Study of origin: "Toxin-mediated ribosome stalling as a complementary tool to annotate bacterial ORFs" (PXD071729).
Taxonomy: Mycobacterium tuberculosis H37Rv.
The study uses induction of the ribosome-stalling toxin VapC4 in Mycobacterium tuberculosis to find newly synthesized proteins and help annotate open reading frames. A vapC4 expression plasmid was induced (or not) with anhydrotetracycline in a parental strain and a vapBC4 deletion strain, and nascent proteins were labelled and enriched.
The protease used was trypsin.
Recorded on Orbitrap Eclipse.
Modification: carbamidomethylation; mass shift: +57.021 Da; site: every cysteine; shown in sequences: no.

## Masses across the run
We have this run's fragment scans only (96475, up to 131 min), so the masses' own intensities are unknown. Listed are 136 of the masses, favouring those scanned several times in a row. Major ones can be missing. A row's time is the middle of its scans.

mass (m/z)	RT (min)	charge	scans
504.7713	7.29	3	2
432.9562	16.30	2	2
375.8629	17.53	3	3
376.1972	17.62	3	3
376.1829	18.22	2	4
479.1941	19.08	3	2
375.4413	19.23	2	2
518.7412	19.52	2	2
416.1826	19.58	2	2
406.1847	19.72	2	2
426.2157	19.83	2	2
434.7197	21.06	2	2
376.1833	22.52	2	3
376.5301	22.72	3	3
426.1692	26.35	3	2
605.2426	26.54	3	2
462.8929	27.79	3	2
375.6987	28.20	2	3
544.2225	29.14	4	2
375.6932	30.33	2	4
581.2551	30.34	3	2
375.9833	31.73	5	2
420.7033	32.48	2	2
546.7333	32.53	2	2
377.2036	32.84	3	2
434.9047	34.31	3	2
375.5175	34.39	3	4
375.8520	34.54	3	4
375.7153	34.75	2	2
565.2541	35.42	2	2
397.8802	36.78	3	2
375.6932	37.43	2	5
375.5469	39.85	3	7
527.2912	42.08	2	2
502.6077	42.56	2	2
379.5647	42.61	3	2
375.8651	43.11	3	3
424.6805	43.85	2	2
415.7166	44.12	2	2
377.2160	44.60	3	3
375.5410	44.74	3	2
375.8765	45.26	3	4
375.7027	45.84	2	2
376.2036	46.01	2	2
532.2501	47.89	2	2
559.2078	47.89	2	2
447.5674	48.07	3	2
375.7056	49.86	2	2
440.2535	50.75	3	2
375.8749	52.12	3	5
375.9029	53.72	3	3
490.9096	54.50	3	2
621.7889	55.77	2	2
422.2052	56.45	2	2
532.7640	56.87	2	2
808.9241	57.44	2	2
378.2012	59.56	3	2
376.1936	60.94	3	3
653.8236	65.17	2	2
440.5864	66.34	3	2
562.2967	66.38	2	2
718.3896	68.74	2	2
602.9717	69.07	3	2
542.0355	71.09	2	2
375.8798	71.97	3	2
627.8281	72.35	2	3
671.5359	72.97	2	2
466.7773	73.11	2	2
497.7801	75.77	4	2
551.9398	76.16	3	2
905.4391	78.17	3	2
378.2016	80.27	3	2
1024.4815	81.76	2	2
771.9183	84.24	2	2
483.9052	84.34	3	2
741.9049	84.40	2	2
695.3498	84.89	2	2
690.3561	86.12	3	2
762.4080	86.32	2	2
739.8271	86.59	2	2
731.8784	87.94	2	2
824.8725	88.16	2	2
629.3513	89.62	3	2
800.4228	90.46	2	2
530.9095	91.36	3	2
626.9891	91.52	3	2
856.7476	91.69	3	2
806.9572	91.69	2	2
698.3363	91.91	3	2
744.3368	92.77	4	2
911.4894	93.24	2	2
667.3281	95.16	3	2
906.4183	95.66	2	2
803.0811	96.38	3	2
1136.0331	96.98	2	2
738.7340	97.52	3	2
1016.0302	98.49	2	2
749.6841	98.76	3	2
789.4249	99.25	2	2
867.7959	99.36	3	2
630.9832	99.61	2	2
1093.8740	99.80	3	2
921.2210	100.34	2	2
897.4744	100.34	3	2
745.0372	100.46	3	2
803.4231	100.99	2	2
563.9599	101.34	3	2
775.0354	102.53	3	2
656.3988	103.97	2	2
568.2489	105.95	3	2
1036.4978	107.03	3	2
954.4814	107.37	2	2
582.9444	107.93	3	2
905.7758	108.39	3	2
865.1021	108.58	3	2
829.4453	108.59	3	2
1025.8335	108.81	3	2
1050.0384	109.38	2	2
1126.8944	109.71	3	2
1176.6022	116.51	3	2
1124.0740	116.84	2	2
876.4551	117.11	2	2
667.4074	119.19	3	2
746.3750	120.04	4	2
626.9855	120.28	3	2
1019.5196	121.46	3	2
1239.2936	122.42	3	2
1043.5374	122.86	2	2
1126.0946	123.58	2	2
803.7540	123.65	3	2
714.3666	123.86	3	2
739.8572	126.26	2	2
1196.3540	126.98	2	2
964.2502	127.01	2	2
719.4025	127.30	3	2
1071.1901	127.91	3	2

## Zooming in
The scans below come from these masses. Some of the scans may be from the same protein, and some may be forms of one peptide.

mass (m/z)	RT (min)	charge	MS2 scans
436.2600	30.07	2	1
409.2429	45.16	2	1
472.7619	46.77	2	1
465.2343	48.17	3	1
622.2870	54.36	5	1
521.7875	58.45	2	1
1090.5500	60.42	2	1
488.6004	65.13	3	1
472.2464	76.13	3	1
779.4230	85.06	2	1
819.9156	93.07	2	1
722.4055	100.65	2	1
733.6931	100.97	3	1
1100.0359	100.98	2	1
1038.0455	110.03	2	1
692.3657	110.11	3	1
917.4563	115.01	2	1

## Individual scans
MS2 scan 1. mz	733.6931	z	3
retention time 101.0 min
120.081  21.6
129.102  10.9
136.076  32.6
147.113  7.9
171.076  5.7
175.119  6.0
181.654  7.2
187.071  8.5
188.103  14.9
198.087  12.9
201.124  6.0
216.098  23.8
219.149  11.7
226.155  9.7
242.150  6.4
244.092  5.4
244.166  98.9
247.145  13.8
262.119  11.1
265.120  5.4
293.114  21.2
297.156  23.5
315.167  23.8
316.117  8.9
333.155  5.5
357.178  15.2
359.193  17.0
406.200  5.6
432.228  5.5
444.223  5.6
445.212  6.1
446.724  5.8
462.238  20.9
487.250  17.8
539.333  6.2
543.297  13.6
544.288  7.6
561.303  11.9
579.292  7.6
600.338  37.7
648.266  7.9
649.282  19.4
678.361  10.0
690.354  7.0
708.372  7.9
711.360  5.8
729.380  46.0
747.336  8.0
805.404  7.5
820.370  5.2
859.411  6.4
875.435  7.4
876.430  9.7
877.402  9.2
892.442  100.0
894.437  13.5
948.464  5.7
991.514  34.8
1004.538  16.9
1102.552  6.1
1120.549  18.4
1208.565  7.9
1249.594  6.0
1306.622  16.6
Best hit: NTVFVFNAGEEVYELQDPK
Estimated confidence: firm, 99%
Other possibilities: -
Source protein: Conserved protein (Rv2114, O33249)
What each peak is:
120.081  Imm-F
129.102  y_1-18
136.076  Imm-Y
147.113  y_1
187.071  internal GE
188.103  a_2
198.087  b_2-18
201.124  internal TV
216.098  b_2
219.149  internal VF-28
226.155  y_2-18
242.150  internal LQ
244.092  internal QD
244.166  y_2
247.145  internal VF
262.119  internal FN
265.120  internal YE-28
293.114  internal YE
297.156  b_3-18
315.167  b_3
316.117  internal GEE
333.155  internal FNA
357.178  internal LQD
359.193  y_3
406.200  internal YEL
432.228  internal VFNA
444.223  b_4-18
445.212  b_4-17
446.724  y_7^2
462.238  b_4
487.250  y_4
543.297  b_5-18
561.303  b_5
600.338  y_5
690.354  b_6-18
708.372  b_6
711.360  y_6-18
729.380  y_6
875.435  b_8-18
876.430  b_8-17
892.442  y_7
991.514  y_8
1102.552  y_9-18
1120.549  y_9
1208.565  b_11
1249.594  y_10
1306.622  y_11

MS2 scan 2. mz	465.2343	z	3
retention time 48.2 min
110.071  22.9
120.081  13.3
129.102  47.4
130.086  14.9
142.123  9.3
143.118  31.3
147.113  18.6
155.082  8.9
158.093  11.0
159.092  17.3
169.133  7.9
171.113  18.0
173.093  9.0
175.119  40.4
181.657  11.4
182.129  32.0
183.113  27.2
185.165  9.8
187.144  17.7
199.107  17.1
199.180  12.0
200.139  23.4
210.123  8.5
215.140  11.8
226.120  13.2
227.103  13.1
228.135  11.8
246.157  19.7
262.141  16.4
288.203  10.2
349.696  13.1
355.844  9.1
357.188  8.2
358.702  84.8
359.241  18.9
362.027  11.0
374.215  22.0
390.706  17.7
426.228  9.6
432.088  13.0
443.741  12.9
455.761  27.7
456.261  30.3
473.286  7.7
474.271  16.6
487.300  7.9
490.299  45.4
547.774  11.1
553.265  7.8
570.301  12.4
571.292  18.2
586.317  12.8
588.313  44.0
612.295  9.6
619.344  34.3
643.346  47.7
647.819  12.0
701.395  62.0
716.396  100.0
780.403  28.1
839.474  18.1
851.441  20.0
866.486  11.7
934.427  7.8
Best hit: VAEGWAHGPQVDK
Estimated confidence: firm, 99%
Other possibilities: -
Source protein: Probable short-chain type dehydrogenase/reductase (Rv3548c, P71853)
What each peak is:
110.071  Imm-H
129.102  y_1-18
130.086  y_1-17
143.118  a_2
147.113  y_1
159.092  Imm-W
171.113  b_2
262.141  y_2
390.706  y_7^2
426.228  y_8^2
547.774  y_10^2
586.317  y_5
612.295  y_11^2
643.346  y_6
647.819  y_12^2
780.403  y_7
851.441  y_8
Probably co-isolated: QVINDALR, 2+, precursor 464.76. Ions: y_1 175.119, b_2 228.135, y_2 288.203, y_3 359.241, y_4 474.271, y_5 588.313, y_6 701.395

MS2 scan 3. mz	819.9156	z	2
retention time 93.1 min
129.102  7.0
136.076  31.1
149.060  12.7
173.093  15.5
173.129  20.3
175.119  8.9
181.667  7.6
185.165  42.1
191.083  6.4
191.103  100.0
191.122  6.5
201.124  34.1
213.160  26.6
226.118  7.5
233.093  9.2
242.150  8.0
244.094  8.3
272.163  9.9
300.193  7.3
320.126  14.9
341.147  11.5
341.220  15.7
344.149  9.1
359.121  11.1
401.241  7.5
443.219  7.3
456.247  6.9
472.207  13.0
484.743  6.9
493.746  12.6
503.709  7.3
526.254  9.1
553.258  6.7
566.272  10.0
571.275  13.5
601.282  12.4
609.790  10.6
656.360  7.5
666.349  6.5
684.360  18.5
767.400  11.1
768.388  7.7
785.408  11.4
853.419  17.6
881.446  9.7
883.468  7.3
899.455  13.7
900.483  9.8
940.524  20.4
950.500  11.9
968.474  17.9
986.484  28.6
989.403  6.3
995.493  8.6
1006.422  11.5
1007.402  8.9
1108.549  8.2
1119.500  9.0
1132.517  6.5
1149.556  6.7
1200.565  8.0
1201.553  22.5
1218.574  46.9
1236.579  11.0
Best hit: VLQDDLTNSYSLVTA
Estimated confidence: firm, 99%
Other possibilities: -
Source protein: Conserved protein (Rv2114, O33249)
What each peak is:
136.076  Imm-Y
173.093  y_2-18
173.129  internal SL-28
185.165  a_2
191.103  y_2
201.124  internal SL
213.160  b_2
242.150  internal LQ
244.094  internal QD
272.163  y_3-18
300.193  internal SLV
341.220  b_3
344.149  internal DDL
359.121  internal QDD
401.241  internal SLVT
456.247  b_4
472.207  internal LQDD
571.275  b_5
666.349  b_6-18
684.360  b_6
767.400  b_7-18
768.388  b_7-17
785.408  b_7
881.446  b_8-18
899.455  b_8
968.474  b_9-18
986.484  b_9
1132.517  b_10-17
1149.556  b_10
1218.574  b_11-18
1236.579  b_11

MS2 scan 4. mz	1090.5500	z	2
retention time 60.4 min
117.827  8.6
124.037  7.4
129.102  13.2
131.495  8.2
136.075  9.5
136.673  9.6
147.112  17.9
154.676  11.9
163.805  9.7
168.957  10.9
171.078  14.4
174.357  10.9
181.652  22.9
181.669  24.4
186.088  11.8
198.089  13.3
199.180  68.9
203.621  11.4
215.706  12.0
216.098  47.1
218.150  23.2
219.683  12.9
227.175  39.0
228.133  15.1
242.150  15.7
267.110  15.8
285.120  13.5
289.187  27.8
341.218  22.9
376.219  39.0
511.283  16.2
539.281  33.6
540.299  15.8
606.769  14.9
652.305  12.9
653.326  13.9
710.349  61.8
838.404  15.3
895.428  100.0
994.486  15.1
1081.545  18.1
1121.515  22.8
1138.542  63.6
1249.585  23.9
Best hit: IINTSSGAGLQGSVGQGNYSAAK
Estimated confidence: firm, 99%
Other possibilities: -
Source protein: Probable short-chain type dehydrogenase/reductase (Rv3548c, P71853)
What each peak is:
129.102  y_1-18
136.075  Imm-Y
147.112  y_1
186.088  internal QG
198.089  internal NT-18
199.180  a_2
216.098  internal NT
218.150  y_2
227.175  b_2
228.133  internal IN
242.150  internal LQ
289.187  y_3
341.218  b_3
376.219  y_4
511.283  b_5-18
539.281  y_5
653.326  y_6
710.349  y_7
838.404  y_8
895.428  y_9
994.486  y_10
1121.515  y_12-17
1138.542  y_12
1249.585  y_13-17

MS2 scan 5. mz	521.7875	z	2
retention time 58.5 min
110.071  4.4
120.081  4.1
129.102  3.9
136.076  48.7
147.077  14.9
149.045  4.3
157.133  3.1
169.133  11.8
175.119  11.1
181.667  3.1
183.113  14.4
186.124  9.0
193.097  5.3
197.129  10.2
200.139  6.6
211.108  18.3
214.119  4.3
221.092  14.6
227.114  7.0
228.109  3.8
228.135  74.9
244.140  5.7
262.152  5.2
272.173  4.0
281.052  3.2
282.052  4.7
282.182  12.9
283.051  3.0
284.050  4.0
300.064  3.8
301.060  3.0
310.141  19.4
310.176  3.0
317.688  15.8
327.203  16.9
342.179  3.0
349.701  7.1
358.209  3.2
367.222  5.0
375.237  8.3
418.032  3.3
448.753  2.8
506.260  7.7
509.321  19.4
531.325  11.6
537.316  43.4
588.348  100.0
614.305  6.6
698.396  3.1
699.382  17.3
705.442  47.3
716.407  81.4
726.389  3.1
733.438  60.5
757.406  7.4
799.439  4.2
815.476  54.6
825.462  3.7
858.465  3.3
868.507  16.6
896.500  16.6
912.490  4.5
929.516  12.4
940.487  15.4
Best hit: SRPPVPVYGA
Estimated confidence: firm, 99%
Other possibilities: -
Source protein: Probable short-chain type dehydrogenase/reductase (Rv3548c, P71853)
What each peak is:
136.076  Imm-Y
147.077  y_2
227.114  b_2-17
244.140  b_2
310.141  y_3
317.688  b_6^2
367.222  b_7^2
448.753  b_8^2
506.260  y_5
509.321  a_5
537.316  b_5
705.442  a_7
716.407  b_7-17
733.438  b_7
799.439  y_8
868.507  a_8
896.500  b_8
Probably co-isolated: LNVQGGVLSR, 2+, precursor 521.80. Ions: y_1 175.119, b_2 228.135, y_2 262.152, b_3 327.203, y_3 375.237, y_5 531.325, y_6 588.348, y_8 815.476, y_9 929.516

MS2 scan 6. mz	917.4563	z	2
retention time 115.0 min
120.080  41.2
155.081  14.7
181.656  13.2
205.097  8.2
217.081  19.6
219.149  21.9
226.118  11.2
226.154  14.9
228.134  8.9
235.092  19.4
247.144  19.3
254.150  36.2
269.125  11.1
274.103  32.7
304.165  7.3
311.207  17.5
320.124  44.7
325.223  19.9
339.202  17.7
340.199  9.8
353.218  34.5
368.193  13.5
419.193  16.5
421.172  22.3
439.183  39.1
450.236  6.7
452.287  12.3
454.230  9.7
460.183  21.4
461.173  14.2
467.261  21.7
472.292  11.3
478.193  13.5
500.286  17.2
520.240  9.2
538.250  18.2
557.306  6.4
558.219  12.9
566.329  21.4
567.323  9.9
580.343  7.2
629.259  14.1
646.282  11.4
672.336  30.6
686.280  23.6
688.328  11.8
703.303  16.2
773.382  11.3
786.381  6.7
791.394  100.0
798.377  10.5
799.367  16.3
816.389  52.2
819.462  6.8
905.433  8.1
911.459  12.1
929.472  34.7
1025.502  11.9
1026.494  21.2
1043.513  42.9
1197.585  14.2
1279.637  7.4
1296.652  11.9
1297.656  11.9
Best hit: QSFDPAGILNPGVVFGDT
Estimated confidence: firm, 99%
Other possibilities: -
Source protein: Uncharacterized FAD-linked oxidoreductase Rv2280 (Rv2280, P9WIT1)
What each peak is:
120.080  Imm-F
155.081  internal PG
205.097  internal FG
217.081  y_2-18
219.149  internal VF-28
226.118  internal PAG
228.134  internal LN
235.092  y_2
247.144  internal VF
254.150  internal PGV
269.125  internal NPG
274.103  y_3-18
304.165  internal VFG
320.124  internal FGD
339.202  internal PAGI
353.218  internal PGVV
368.193  internal NPGV
419.193  internal VFGD
421.172  y_4-18
439.183  y_4
452.287  internal PAGIL
460.183  b_4-18
478.193  b_4
500.286  internal PGVVF
520.240  y_5-18
538.250  y_5
557.306  internal PGVVFG
558.219  b_5-17
566.329  internal PAGILN
629.259  b_6-17
646.282  b_6
686.280  b_7-17
703.303  b_7
773.382  y_8-18
791.394  y_8
798.377  b_8-18
799.367  b_8-17
816.389  b_8
905.433  y_9
911.459  b_9-18
929.472  b_9
1025.502  b_10-18
1026.494  b_10-17
1043.513  b_10
1197.585  b_12
1279.637  b_13-17
1296.652  b_13
1297.656  b_13 isotope

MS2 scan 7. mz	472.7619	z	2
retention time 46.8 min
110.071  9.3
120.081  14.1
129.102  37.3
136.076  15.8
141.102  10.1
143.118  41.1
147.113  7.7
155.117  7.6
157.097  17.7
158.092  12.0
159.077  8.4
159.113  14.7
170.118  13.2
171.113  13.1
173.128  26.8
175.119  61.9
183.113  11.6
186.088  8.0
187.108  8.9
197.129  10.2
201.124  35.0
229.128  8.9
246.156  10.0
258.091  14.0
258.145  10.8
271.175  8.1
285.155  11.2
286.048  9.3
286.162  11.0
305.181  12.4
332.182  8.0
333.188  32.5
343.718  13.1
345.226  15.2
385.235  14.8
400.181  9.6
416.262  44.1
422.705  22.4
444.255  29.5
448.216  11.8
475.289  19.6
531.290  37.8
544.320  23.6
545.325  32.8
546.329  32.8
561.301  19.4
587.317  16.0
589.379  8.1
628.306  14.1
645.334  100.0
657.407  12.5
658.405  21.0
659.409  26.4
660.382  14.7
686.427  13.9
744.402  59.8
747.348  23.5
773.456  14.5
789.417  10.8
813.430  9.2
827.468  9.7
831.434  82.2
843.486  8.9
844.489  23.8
Best hit: LSVNDAVAR
Estimated confidence: firm, 99%
Other possibilities: -
Source protein: HTH-type transcriptional repressor Rv3405c (Rv3405c, P9WMC3)
What each peak is:
143.118  internal AV-28
158.092  y_1-17
159.113  internal SV-28
171.113  internal AV
173.128  a_2
175.119  y_1
183.113  b_2-18
187.108  internal SV
201.124  b_2
229.128  y_2-17
246.156  y_2
345.226  y_3
400.181  internal VNDA
416.262  y_4
531.290  y_5
628.306  y_6-17
645.334  y_6
744.402  y_7
813.430  y_8-18
831.434  y_8
Probably co-isolated: GVEVIDTGR, 2+, precursor 473.26. Ions: b_2 157.097, y_3 333.188, y_4 448.216, y_5 561.301, y_7 789.417

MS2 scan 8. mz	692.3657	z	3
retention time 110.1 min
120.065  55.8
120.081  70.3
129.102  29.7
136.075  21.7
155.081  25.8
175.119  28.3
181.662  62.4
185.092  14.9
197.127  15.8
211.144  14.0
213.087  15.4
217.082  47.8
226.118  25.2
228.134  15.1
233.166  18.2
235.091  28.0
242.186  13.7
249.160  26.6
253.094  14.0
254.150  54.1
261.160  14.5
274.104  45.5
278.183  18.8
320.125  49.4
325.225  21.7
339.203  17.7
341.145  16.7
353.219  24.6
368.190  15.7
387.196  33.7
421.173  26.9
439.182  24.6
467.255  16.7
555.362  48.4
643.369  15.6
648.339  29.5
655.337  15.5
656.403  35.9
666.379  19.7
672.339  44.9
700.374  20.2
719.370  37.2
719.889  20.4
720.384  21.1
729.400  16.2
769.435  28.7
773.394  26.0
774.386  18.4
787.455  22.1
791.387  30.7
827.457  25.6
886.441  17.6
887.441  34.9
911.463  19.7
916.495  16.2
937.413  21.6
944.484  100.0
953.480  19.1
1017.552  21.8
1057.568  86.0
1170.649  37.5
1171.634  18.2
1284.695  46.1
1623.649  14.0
Compared with scan 6, the neutral mass is about 241.18 Da heavier. Recurring here: scan 6's y_2, y_4 and y_8. Shifted by that mass: scan 6's b_4 to 719.370 (b_6 here), b_7 to 944.484 (b_9 here), b_8 to 1057.568 (b_10 here), b_9 to 1170.649 (b_11 here), b_10 to 1284.695 (b_12 here).
Best hit: IKQSFDPAGILNPGVVFGDT
Estimated confidence: firm, 99%
Other possibilities: -
Source protein: Uncharacterized FAD-linked oxidoreductase Rv2280 (Rv2280, P9WIT1)
What each peak is:
120.065  y_1
120.081  Imm-F
155.081  internal PG
185.092  internal DP-28
213.087  internal DP
217.082  y_2-18
226.118  internal PAG
228.134  internal LN
235.091  y_2
242.186  b_2
254.150  internal PGV
274.104  y_3-18
320.125  internal FGD
339.203  internal PAGI
341.145  internal DPAG
353.219  b_3-17
368.190  internal NPGV
421.173  y_4-18
439.182  y_4
719.370  b_6
719.889  b_14^2
720.384  b_14^2 isotope
791.387  y_8
944.484  b_9
1057.568  b_10
1170.649  b_11
1284.695  b_12

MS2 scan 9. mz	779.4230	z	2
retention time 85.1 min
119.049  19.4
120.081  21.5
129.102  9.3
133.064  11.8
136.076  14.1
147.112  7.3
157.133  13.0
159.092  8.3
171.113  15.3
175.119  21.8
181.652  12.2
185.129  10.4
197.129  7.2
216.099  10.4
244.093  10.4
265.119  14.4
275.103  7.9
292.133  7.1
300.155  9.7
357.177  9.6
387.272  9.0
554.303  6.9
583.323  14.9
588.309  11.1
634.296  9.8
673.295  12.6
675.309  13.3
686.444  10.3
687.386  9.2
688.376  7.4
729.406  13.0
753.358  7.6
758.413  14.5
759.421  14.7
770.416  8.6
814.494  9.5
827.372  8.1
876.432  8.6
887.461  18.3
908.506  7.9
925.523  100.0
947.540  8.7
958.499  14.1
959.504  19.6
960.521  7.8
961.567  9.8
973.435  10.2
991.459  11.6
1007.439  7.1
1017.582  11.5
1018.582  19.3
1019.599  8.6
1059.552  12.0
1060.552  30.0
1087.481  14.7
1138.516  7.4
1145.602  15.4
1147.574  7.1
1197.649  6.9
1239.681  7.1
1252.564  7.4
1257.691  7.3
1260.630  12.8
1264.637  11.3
Best hit: ALLDGYPVGQLQQR
Estimated confidence: good, 90%
Other possibilities: -
Source protein: HTH-type transcriptional repressor Rv3405c (Rv3405c, P9WMC3)
What each peak is:
136.076  Imm-Y
157.133  a_2
175.119  y_1
185.129  b_2
729.406  y_6
770.416  precursor-18^2
908.506  y_8-17
925.523  y_8
1145.602  y_10
1260.630  y_11
Probably co-isolated: EYGFTAEAVAAAAER, 2+, precursor 778.37. Ions: y_6 588.309, y_8 758.413, y_9 887.461, y_10 958.499, y_11 1059.552

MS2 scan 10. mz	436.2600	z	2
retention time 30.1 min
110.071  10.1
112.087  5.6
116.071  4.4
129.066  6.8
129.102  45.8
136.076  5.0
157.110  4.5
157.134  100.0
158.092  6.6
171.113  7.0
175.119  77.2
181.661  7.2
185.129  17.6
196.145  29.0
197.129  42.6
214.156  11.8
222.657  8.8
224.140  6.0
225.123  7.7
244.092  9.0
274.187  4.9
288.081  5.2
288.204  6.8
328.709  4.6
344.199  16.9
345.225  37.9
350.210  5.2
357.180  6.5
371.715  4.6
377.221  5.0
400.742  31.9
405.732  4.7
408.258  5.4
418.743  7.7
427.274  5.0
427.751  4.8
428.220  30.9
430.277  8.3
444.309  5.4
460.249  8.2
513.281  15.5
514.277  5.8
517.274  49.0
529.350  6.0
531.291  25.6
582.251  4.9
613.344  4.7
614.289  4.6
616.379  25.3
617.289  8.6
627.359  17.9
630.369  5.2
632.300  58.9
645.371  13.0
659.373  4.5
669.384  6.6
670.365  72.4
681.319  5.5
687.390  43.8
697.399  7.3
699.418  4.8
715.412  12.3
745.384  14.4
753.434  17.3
Best hit: unknown
Several fragments fit a peptide of similar m/z: QLDGDAVR, 2+, precursor 437.23. Ions: y_1 175.119, y_2 274.187, y_3 345.225, b_3 357.180, y_4 460.249, y_5 517.274, y_6 632.300, y_7 745.384

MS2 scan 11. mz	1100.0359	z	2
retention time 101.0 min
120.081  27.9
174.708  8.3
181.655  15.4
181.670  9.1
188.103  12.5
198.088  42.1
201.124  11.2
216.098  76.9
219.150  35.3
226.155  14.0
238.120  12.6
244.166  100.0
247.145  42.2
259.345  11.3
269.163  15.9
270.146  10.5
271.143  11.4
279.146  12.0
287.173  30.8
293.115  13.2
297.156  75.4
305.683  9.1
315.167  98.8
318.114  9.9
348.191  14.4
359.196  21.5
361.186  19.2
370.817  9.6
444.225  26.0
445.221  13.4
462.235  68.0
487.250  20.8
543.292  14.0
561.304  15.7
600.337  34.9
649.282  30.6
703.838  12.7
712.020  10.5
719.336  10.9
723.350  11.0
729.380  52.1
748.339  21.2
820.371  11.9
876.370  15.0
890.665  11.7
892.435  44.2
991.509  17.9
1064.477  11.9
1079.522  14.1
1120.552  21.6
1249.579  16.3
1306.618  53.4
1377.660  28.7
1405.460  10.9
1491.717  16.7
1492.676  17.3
The same neutral mass as scan 1, in a different charge state and at about the same time. Shared peaks include that scan's y_4, y_5, y_6, y_7, y_8, y_9, y_10 and y_11.
Best hit: NTVFVFNAGEEVYELQDPK
Estimated confidence: firm, 99%
Other possibilities: -
Source protein: Conserved protein (Rv2114, O33249)
What each peak is:
120.081  Imm-F
188.103  a_2
198.088  b_2-18
201.124  internal TV
216.098  b_2
219.150  internal VF-28
226.155  y_2-18
244.166  y_2
247.145  internal VF
287.173  a_3
293.115  internal YE
297.156  b_3-18
315.167  b_3
348.191  internal TVF
359.196  y_3
361.186  internal VFN
444.225  b_4-18
462.235  b_4
487.250  y_4
543.292  b_5-18
561.304  b_5
600.337  y_5
729.380  y_6
892.435  y_7
991.509  y_8
1079.522  b_10
1120.552  y_9
1249.579  y_10
1306.618  y_11
1377.660  y_12
1491.717  y_13

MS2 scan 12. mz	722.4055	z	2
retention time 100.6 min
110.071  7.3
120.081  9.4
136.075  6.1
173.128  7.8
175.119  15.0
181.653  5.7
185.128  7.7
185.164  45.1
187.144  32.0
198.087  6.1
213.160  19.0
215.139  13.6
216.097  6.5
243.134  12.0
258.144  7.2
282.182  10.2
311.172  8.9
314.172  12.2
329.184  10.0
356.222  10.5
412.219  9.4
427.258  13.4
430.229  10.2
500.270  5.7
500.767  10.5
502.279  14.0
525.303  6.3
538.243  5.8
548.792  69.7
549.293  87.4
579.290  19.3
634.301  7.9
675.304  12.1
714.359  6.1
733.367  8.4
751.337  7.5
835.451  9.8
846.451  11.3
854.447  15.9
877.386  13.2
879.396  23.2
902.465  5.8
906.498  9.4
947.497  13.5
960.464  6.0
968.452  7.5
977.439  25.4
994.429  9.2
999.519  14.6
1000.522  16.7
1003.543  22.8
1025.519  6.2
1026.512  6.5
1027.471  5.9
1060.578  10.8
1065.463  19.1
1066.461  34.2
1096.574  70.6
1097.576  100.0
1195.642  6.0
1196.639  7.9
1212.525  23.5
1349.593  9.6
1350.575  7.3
Best hit: AGIAALTLVGAAEMR
Estimated confidence: good, 90%
Other possibilities: -
Source protein: Probable short-chain type dehydrogenase/reductase (Rv3548c, P71853)
What each peak is:
175.119  y_1
634.301  y_6
733.367  y_7
846.451  y_8
947.497  y_9
1060.578  y_10
Probably co-isolated: IVSLGAFEHFADGAGDAGFER, 3+, precursor 722.68. Ions: b_2 213.160, y_5 579.290, y_7 751.337, y_9 879.396, y_10 994.429, y_11 1065.463, y_12 1212.525, y_13 1349.593

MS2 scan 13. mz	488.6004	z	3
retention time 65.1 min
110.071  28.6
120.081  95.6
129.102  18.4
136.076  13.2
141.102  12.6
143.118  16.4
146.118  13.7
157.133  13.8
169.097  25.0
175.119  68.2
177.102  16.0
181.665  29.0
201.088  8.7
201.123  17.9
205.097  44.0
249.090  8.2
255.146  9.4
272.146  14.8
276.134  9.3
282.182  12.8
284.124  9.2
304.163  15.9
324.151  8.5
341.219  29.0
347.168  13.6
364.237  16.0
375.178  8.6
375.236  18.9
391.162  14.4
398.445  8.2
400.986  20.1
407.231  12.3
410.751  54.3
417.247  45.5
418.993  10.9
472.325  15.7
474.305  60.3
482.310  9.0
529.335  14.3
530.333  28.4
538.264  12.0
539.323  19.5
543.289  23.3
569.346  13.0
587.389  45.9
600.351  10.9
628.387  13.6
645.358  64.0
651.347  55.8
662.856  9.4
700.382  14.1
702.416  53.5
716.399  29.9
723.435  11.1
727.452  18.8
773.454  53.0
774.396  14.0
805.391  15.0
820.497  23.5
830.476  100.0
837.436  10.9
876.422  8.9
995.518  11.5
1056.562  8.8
Best hit: LLHSEAPADIIER
Estimated confidence: firm, 99%
Other possibilities: -
Source protein: HTH-type transcriptional repressor Rv3405c (Rv3405c, P9WMC3)
What each peak is:
110.071  Imm-H
175.119  y_1
284.124  internal PAD
304.163  y_2
364.237  b_3
407.231  y_7^2
417.247  y_3
530.333  y_4
645.358  y_5
651.347  b_6
716.399  y_6
995.518  y_9-18
Probably co-isolated: FGADIVVTR, 2+, precursor 489.28. Ions: b_2 205.097, b_3 276.134, y_3 375.236, b_4 391.162, y_4 474.305, y_5 587.389, y_6 702.416, y_7 773.454, y_8 830.476

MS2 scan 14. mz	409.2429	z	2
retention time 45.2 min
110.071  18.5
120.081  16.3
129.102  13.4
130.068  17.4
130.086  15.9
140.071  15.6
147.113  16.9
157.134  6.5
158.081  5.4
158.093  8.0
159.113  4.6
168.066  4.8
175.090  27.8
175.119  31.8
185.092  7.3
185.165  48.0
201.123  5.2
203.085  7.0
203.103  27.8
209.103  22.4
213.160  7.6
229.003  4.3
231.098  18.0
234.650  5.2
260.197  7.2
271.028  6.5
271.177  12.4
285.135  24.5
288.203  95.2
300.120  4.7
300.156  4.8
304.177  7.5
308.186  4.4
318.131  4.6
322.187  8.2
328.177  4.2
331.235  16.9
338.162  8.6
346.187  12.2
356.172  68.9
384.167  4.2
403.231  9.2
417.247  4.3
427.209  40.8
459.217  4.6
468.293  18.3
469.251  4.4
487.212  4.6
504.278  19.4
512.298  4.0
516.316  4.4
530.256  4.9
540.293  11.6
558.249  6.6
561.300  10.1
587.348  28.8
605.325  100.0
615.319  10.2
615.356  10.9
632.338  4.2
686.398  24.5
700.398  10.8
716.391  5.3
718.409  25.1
Best hit: VLTSELR
Estimated confidence: firm, 99%
Other possibilities: -
Source protein: Conserved protein (Rv2114, O33249)
What each peak is:
158.093  y_1-17
175.119  y_1
185.165  a_2
213.160  b_2
271.177  y_2-17
288.203  y_2
300.120  internal TSE-18
318.131  internal TSE
417.247  y_3
504.278  y_4
605.325  y_5
700.398  y_6-18
718.409  y_6
Probably co-isolated: TEAIDIR, 2+, precursor 409.22. Ions: b_2 231.098, y_3 403.231, y_4 516.316, y_5 587.348, y_6 716.391

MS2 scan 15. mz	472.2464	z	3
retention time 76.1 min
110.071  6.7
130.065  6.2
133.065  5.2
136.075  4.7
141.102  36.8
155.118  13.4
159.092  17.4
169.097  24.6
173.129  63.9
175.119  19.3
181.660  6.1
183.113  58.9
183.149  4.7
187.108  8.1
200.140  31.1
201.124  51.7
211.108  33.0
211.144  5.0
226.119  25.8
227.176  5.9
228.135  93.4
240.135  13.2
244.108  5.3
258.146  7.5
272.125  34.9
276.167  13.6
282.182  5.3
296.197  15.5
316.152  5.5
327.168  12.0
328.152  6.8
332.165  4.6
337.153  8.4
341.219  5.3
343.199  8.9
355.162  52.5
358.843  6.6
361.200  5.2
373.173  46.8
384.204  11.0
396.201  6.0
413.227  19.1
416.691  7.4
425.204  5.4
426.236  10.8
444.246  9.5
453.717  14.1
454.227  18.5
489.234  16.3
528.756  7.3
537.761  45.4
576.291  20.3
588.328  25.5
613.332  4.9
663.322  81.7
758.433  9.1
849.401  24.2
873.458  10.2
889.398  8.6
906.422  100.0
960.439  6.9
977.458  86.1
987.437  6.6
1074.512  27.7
Best hit: LNLPAGWSYHTR
Estimated confidence: firm, 99%
Other possibilities: -
Source protein: Conserved protein (Rv2114, O33249)
What each peak is:
110.071  Imm-H
136.075  Imm-Y
141.102  internal PA-28
159.092  Imm-W
169.097  internal PA
175.119  y_1
183.149  internal LP-28
200.140  a_2
211.108  b_2-17
211.144  internal LP
226.119  internal PAG
228.135  b_2
244.108  internal GW
276.167  y_2
282.182  internal LPA
332.165  y_5^2
341.219  b_3
358.843  y_9^3
396.201  y_3-17
413.227  y_3
416.691  y_6-17^2
425.204  y_6^2
453.717  y_7^2
489.234  y_8^2
528.756  y_9-18^2
537.761  y_9^2
576.291  y_4
663.322  y_5
849.401  y_6
889.398  y_7-17
906.422  y_7
960.439  y_8-17
977.458  y_8
1074.512  y_9

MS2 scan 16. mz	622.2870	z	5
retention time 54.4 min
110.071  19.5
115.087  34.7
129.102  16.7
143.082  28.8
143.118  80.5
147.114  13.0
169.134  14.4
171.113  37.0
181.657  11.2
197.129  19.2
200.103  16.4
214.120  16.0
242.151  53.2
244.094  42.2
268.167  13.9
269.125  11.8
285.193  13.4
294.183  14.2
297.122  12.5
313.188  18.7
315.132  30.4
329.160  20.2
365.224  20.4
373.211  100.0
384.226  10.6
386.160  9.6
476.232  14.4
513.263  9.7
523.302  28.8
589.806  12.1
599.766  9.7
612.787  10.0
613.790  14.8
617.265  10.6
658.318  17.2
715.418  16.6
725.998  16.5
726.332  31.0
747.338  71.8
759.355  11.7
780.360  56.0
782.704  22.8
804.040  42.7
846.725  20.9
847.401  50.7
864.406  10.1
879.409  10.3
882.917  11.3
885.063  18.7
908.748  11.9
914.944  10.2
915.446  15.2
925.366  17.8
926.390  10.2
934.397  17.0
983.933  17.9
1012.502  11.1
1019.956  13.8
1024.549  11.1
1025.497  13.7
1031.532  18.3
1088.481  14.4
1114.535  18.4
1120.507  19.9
Best hit: GLAAAADGAAVGCGHAGDGNVHM[Oxidation]AIACKDPEK
Estimated confidence: good, 90%
Other possibilities: -
Source protein: Uncharacterized FAD-linked oxidoreductase Rv2280 (Rv2280, P9WIT1)
What each peak is:
110.071  Imm-H
115.087  internal AA-28
129.102  y_1-18
143.082  internal AA
143.118  a_2
147.114  y_1
171.113  b_2
200.103  internal GAA
214.120  internal NV
242.151  b_3
244.094  internal ADG
285.193  a_4
313.188  b_4
315.132  internal AADG
373.211  y_3
384.226  b_5
658.318  y_11^2
747.338  y_21^3
759.355  y_6-17
780.360  y_22^3
804.040  y_23^3
846.725  y_25^3
847.401  y_7
879.409  y_16^2
885.063  y_26^3
908.748  y_27^3
914.944  y_17^2
915.446  y_17^2 isotope
1031.532  y_9
1120.507  y_21^2

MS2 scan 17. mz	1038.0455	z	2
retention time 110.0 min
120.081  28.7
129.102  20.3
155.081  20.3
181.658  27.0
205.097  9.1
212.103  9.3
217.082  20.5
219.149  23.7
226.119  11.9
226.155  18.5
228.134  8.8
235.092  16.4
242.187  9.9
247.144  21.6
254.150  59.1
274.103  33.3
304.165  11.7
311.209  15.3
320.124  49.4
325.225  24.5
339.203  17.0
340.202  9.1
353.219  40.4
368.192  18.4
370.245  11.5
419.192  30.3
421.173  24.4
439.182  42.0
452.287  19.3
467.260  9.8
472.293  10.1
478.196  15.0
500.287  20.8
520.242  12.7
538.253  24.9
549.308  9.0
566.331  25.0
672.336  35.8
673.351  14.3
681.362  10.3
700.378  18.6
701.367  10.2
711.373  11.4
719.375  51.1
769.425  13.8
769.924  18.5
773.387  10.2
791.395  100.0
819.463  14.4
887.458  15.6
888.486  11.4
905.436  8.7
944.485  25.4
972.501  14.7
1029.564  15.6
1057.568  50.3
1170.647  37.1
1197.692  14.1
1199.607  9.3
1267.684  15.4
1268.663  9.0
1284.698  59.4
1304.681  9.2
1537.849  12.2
Same neutral mass as scan 8, at another charge and at about the same time. Shared peaks include scan 8's b_6, b_9, b_10, b_11, b_12, y_2, y_4 and y_8.
Best hit: IKQSFDPAGILNPGVVFGDT
Estimated confidence: firm, 99%
Other possibilities: -
Source protein: Uncharacterized FAD-linked oxidoreductase Rv2280 (Rv2280, P9WIT1)
What each peak is:
120.081  Imm-F
155.081  internal PG
205.097  internal FG
212.103  internal NP
217.082  y_2-18
219.149  internal VF-28
226.119  internal PAG
228.134  internal LN
235.092  y_2
242.187  b_2
247.144  internal VF
254.150  internal PGV
274.103  y_3-18
304.165  internal VFG
320.124  internal FGD
339.203  internal PAGI
353.219  b_3-17
368.192  internal NPGV
370.245  b_3
419.192  internal VFGD
421.173  y_4-18
439.182  y_4
452.287  internal PAGIL
478.196  internal QSFD
500.287  internal PGVVF
520.242  y_5-18
538.253  y_5
566.331  internal PAGILN
701.367  b_6-18
711.373  b_14-17^2
719.375  b_6
769.425  b_15^2
769.924  b_15^2 isotope
773.387  y_8-18
791.395  y_8
887.458  b_8
905.436  y_9
944.485  b_9
972.501  y_19-18^2
1057.568  b_10
1170.647  b_11
1267.684  b_12-17
1284.698  b_12
1537.849  b_15

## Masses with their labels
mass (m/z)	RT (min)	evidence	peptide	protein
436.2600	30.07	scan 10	no label	-
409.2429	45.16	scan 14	VLTSELR	Conserved protein (O33249)
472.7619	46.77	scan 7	LSVNDAVAR	Rv3405c
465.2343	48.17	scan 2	VAEGWAHGPQVDK	Probable short-chain type dehydrogenase/reductase (P71853)
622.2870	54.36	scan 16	GLAAAADGAAVGCGHAGDGNVHM[Oxidation]AIACKDPEK	Rv2280
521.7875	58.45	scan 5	SRPPVPVYGA	Probable short-chain type dehydrogenase/reductase (P71853)
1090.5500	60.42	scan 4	IINTSSGAGLQGSVGQGNYSAAK	Probable short-chain type dehydrogenase/reductase (P71853)
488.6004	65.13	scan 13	LLHSEAPADIIER	Rv3405c
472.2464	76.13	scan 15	LNLPAGWSYHTR	Conserved protein (O33249)
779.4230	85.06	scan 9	ALLDGYPVGQLQQR	Rv3405c
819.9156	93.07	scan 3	VLQDDLTNSYSLVTA	Conserved protein (O33249)
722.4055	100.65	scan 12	AGIAALTLVGAAEMR	Probable short-chain type dehydrogenase/reductase (P71853)
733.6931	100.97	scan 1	NTVFVFNAGEEVYELQDPK	Conserved protein (O33249)
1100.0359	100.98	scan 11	NTVFVFNAGEEVYELQDPK	Conserved protein (O33249)
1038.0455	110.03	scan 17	IKQSFDPAGILNPGVVFGDT	Rv2280
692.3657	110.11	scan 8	IKQSFDPAGILNPGVVFGDT	Rv2280
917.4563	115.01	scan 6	QSFDPAGILNPGVVFGDT	Rv2280

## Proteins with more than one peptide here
- Scans 1, 3, 11, 14 and 15: 4 peptides of Conserved protein (Rv2114, O33249). These scans cover residues 118-136, 165-183 and 193-207 of its 207 residues.
- Scans 2, 4, 5 and 12: 4 peptides of Probable short-chain type dehydrogenase/reductase (Rv3548c, P71853). These scans cover residues 156-193, 263-275 and 295-304 of its 304 residues.
- Scans 6, 8, 16 and 17: 3 peptides of Uncharacterized FAD-linked oxidoreductase Rv2280 (Rv2280, P9WIT1). These scans cover residues 361-392 and 440-459 of its 459 residues.
- Scans 7, 9 and 13: 3 peptides of HTH-type transcriptional repressor Rv3405c (Rv3405c, P9WMC3). These scans cover residues 80-92, 104-117 and 175-183 of its 188 residues.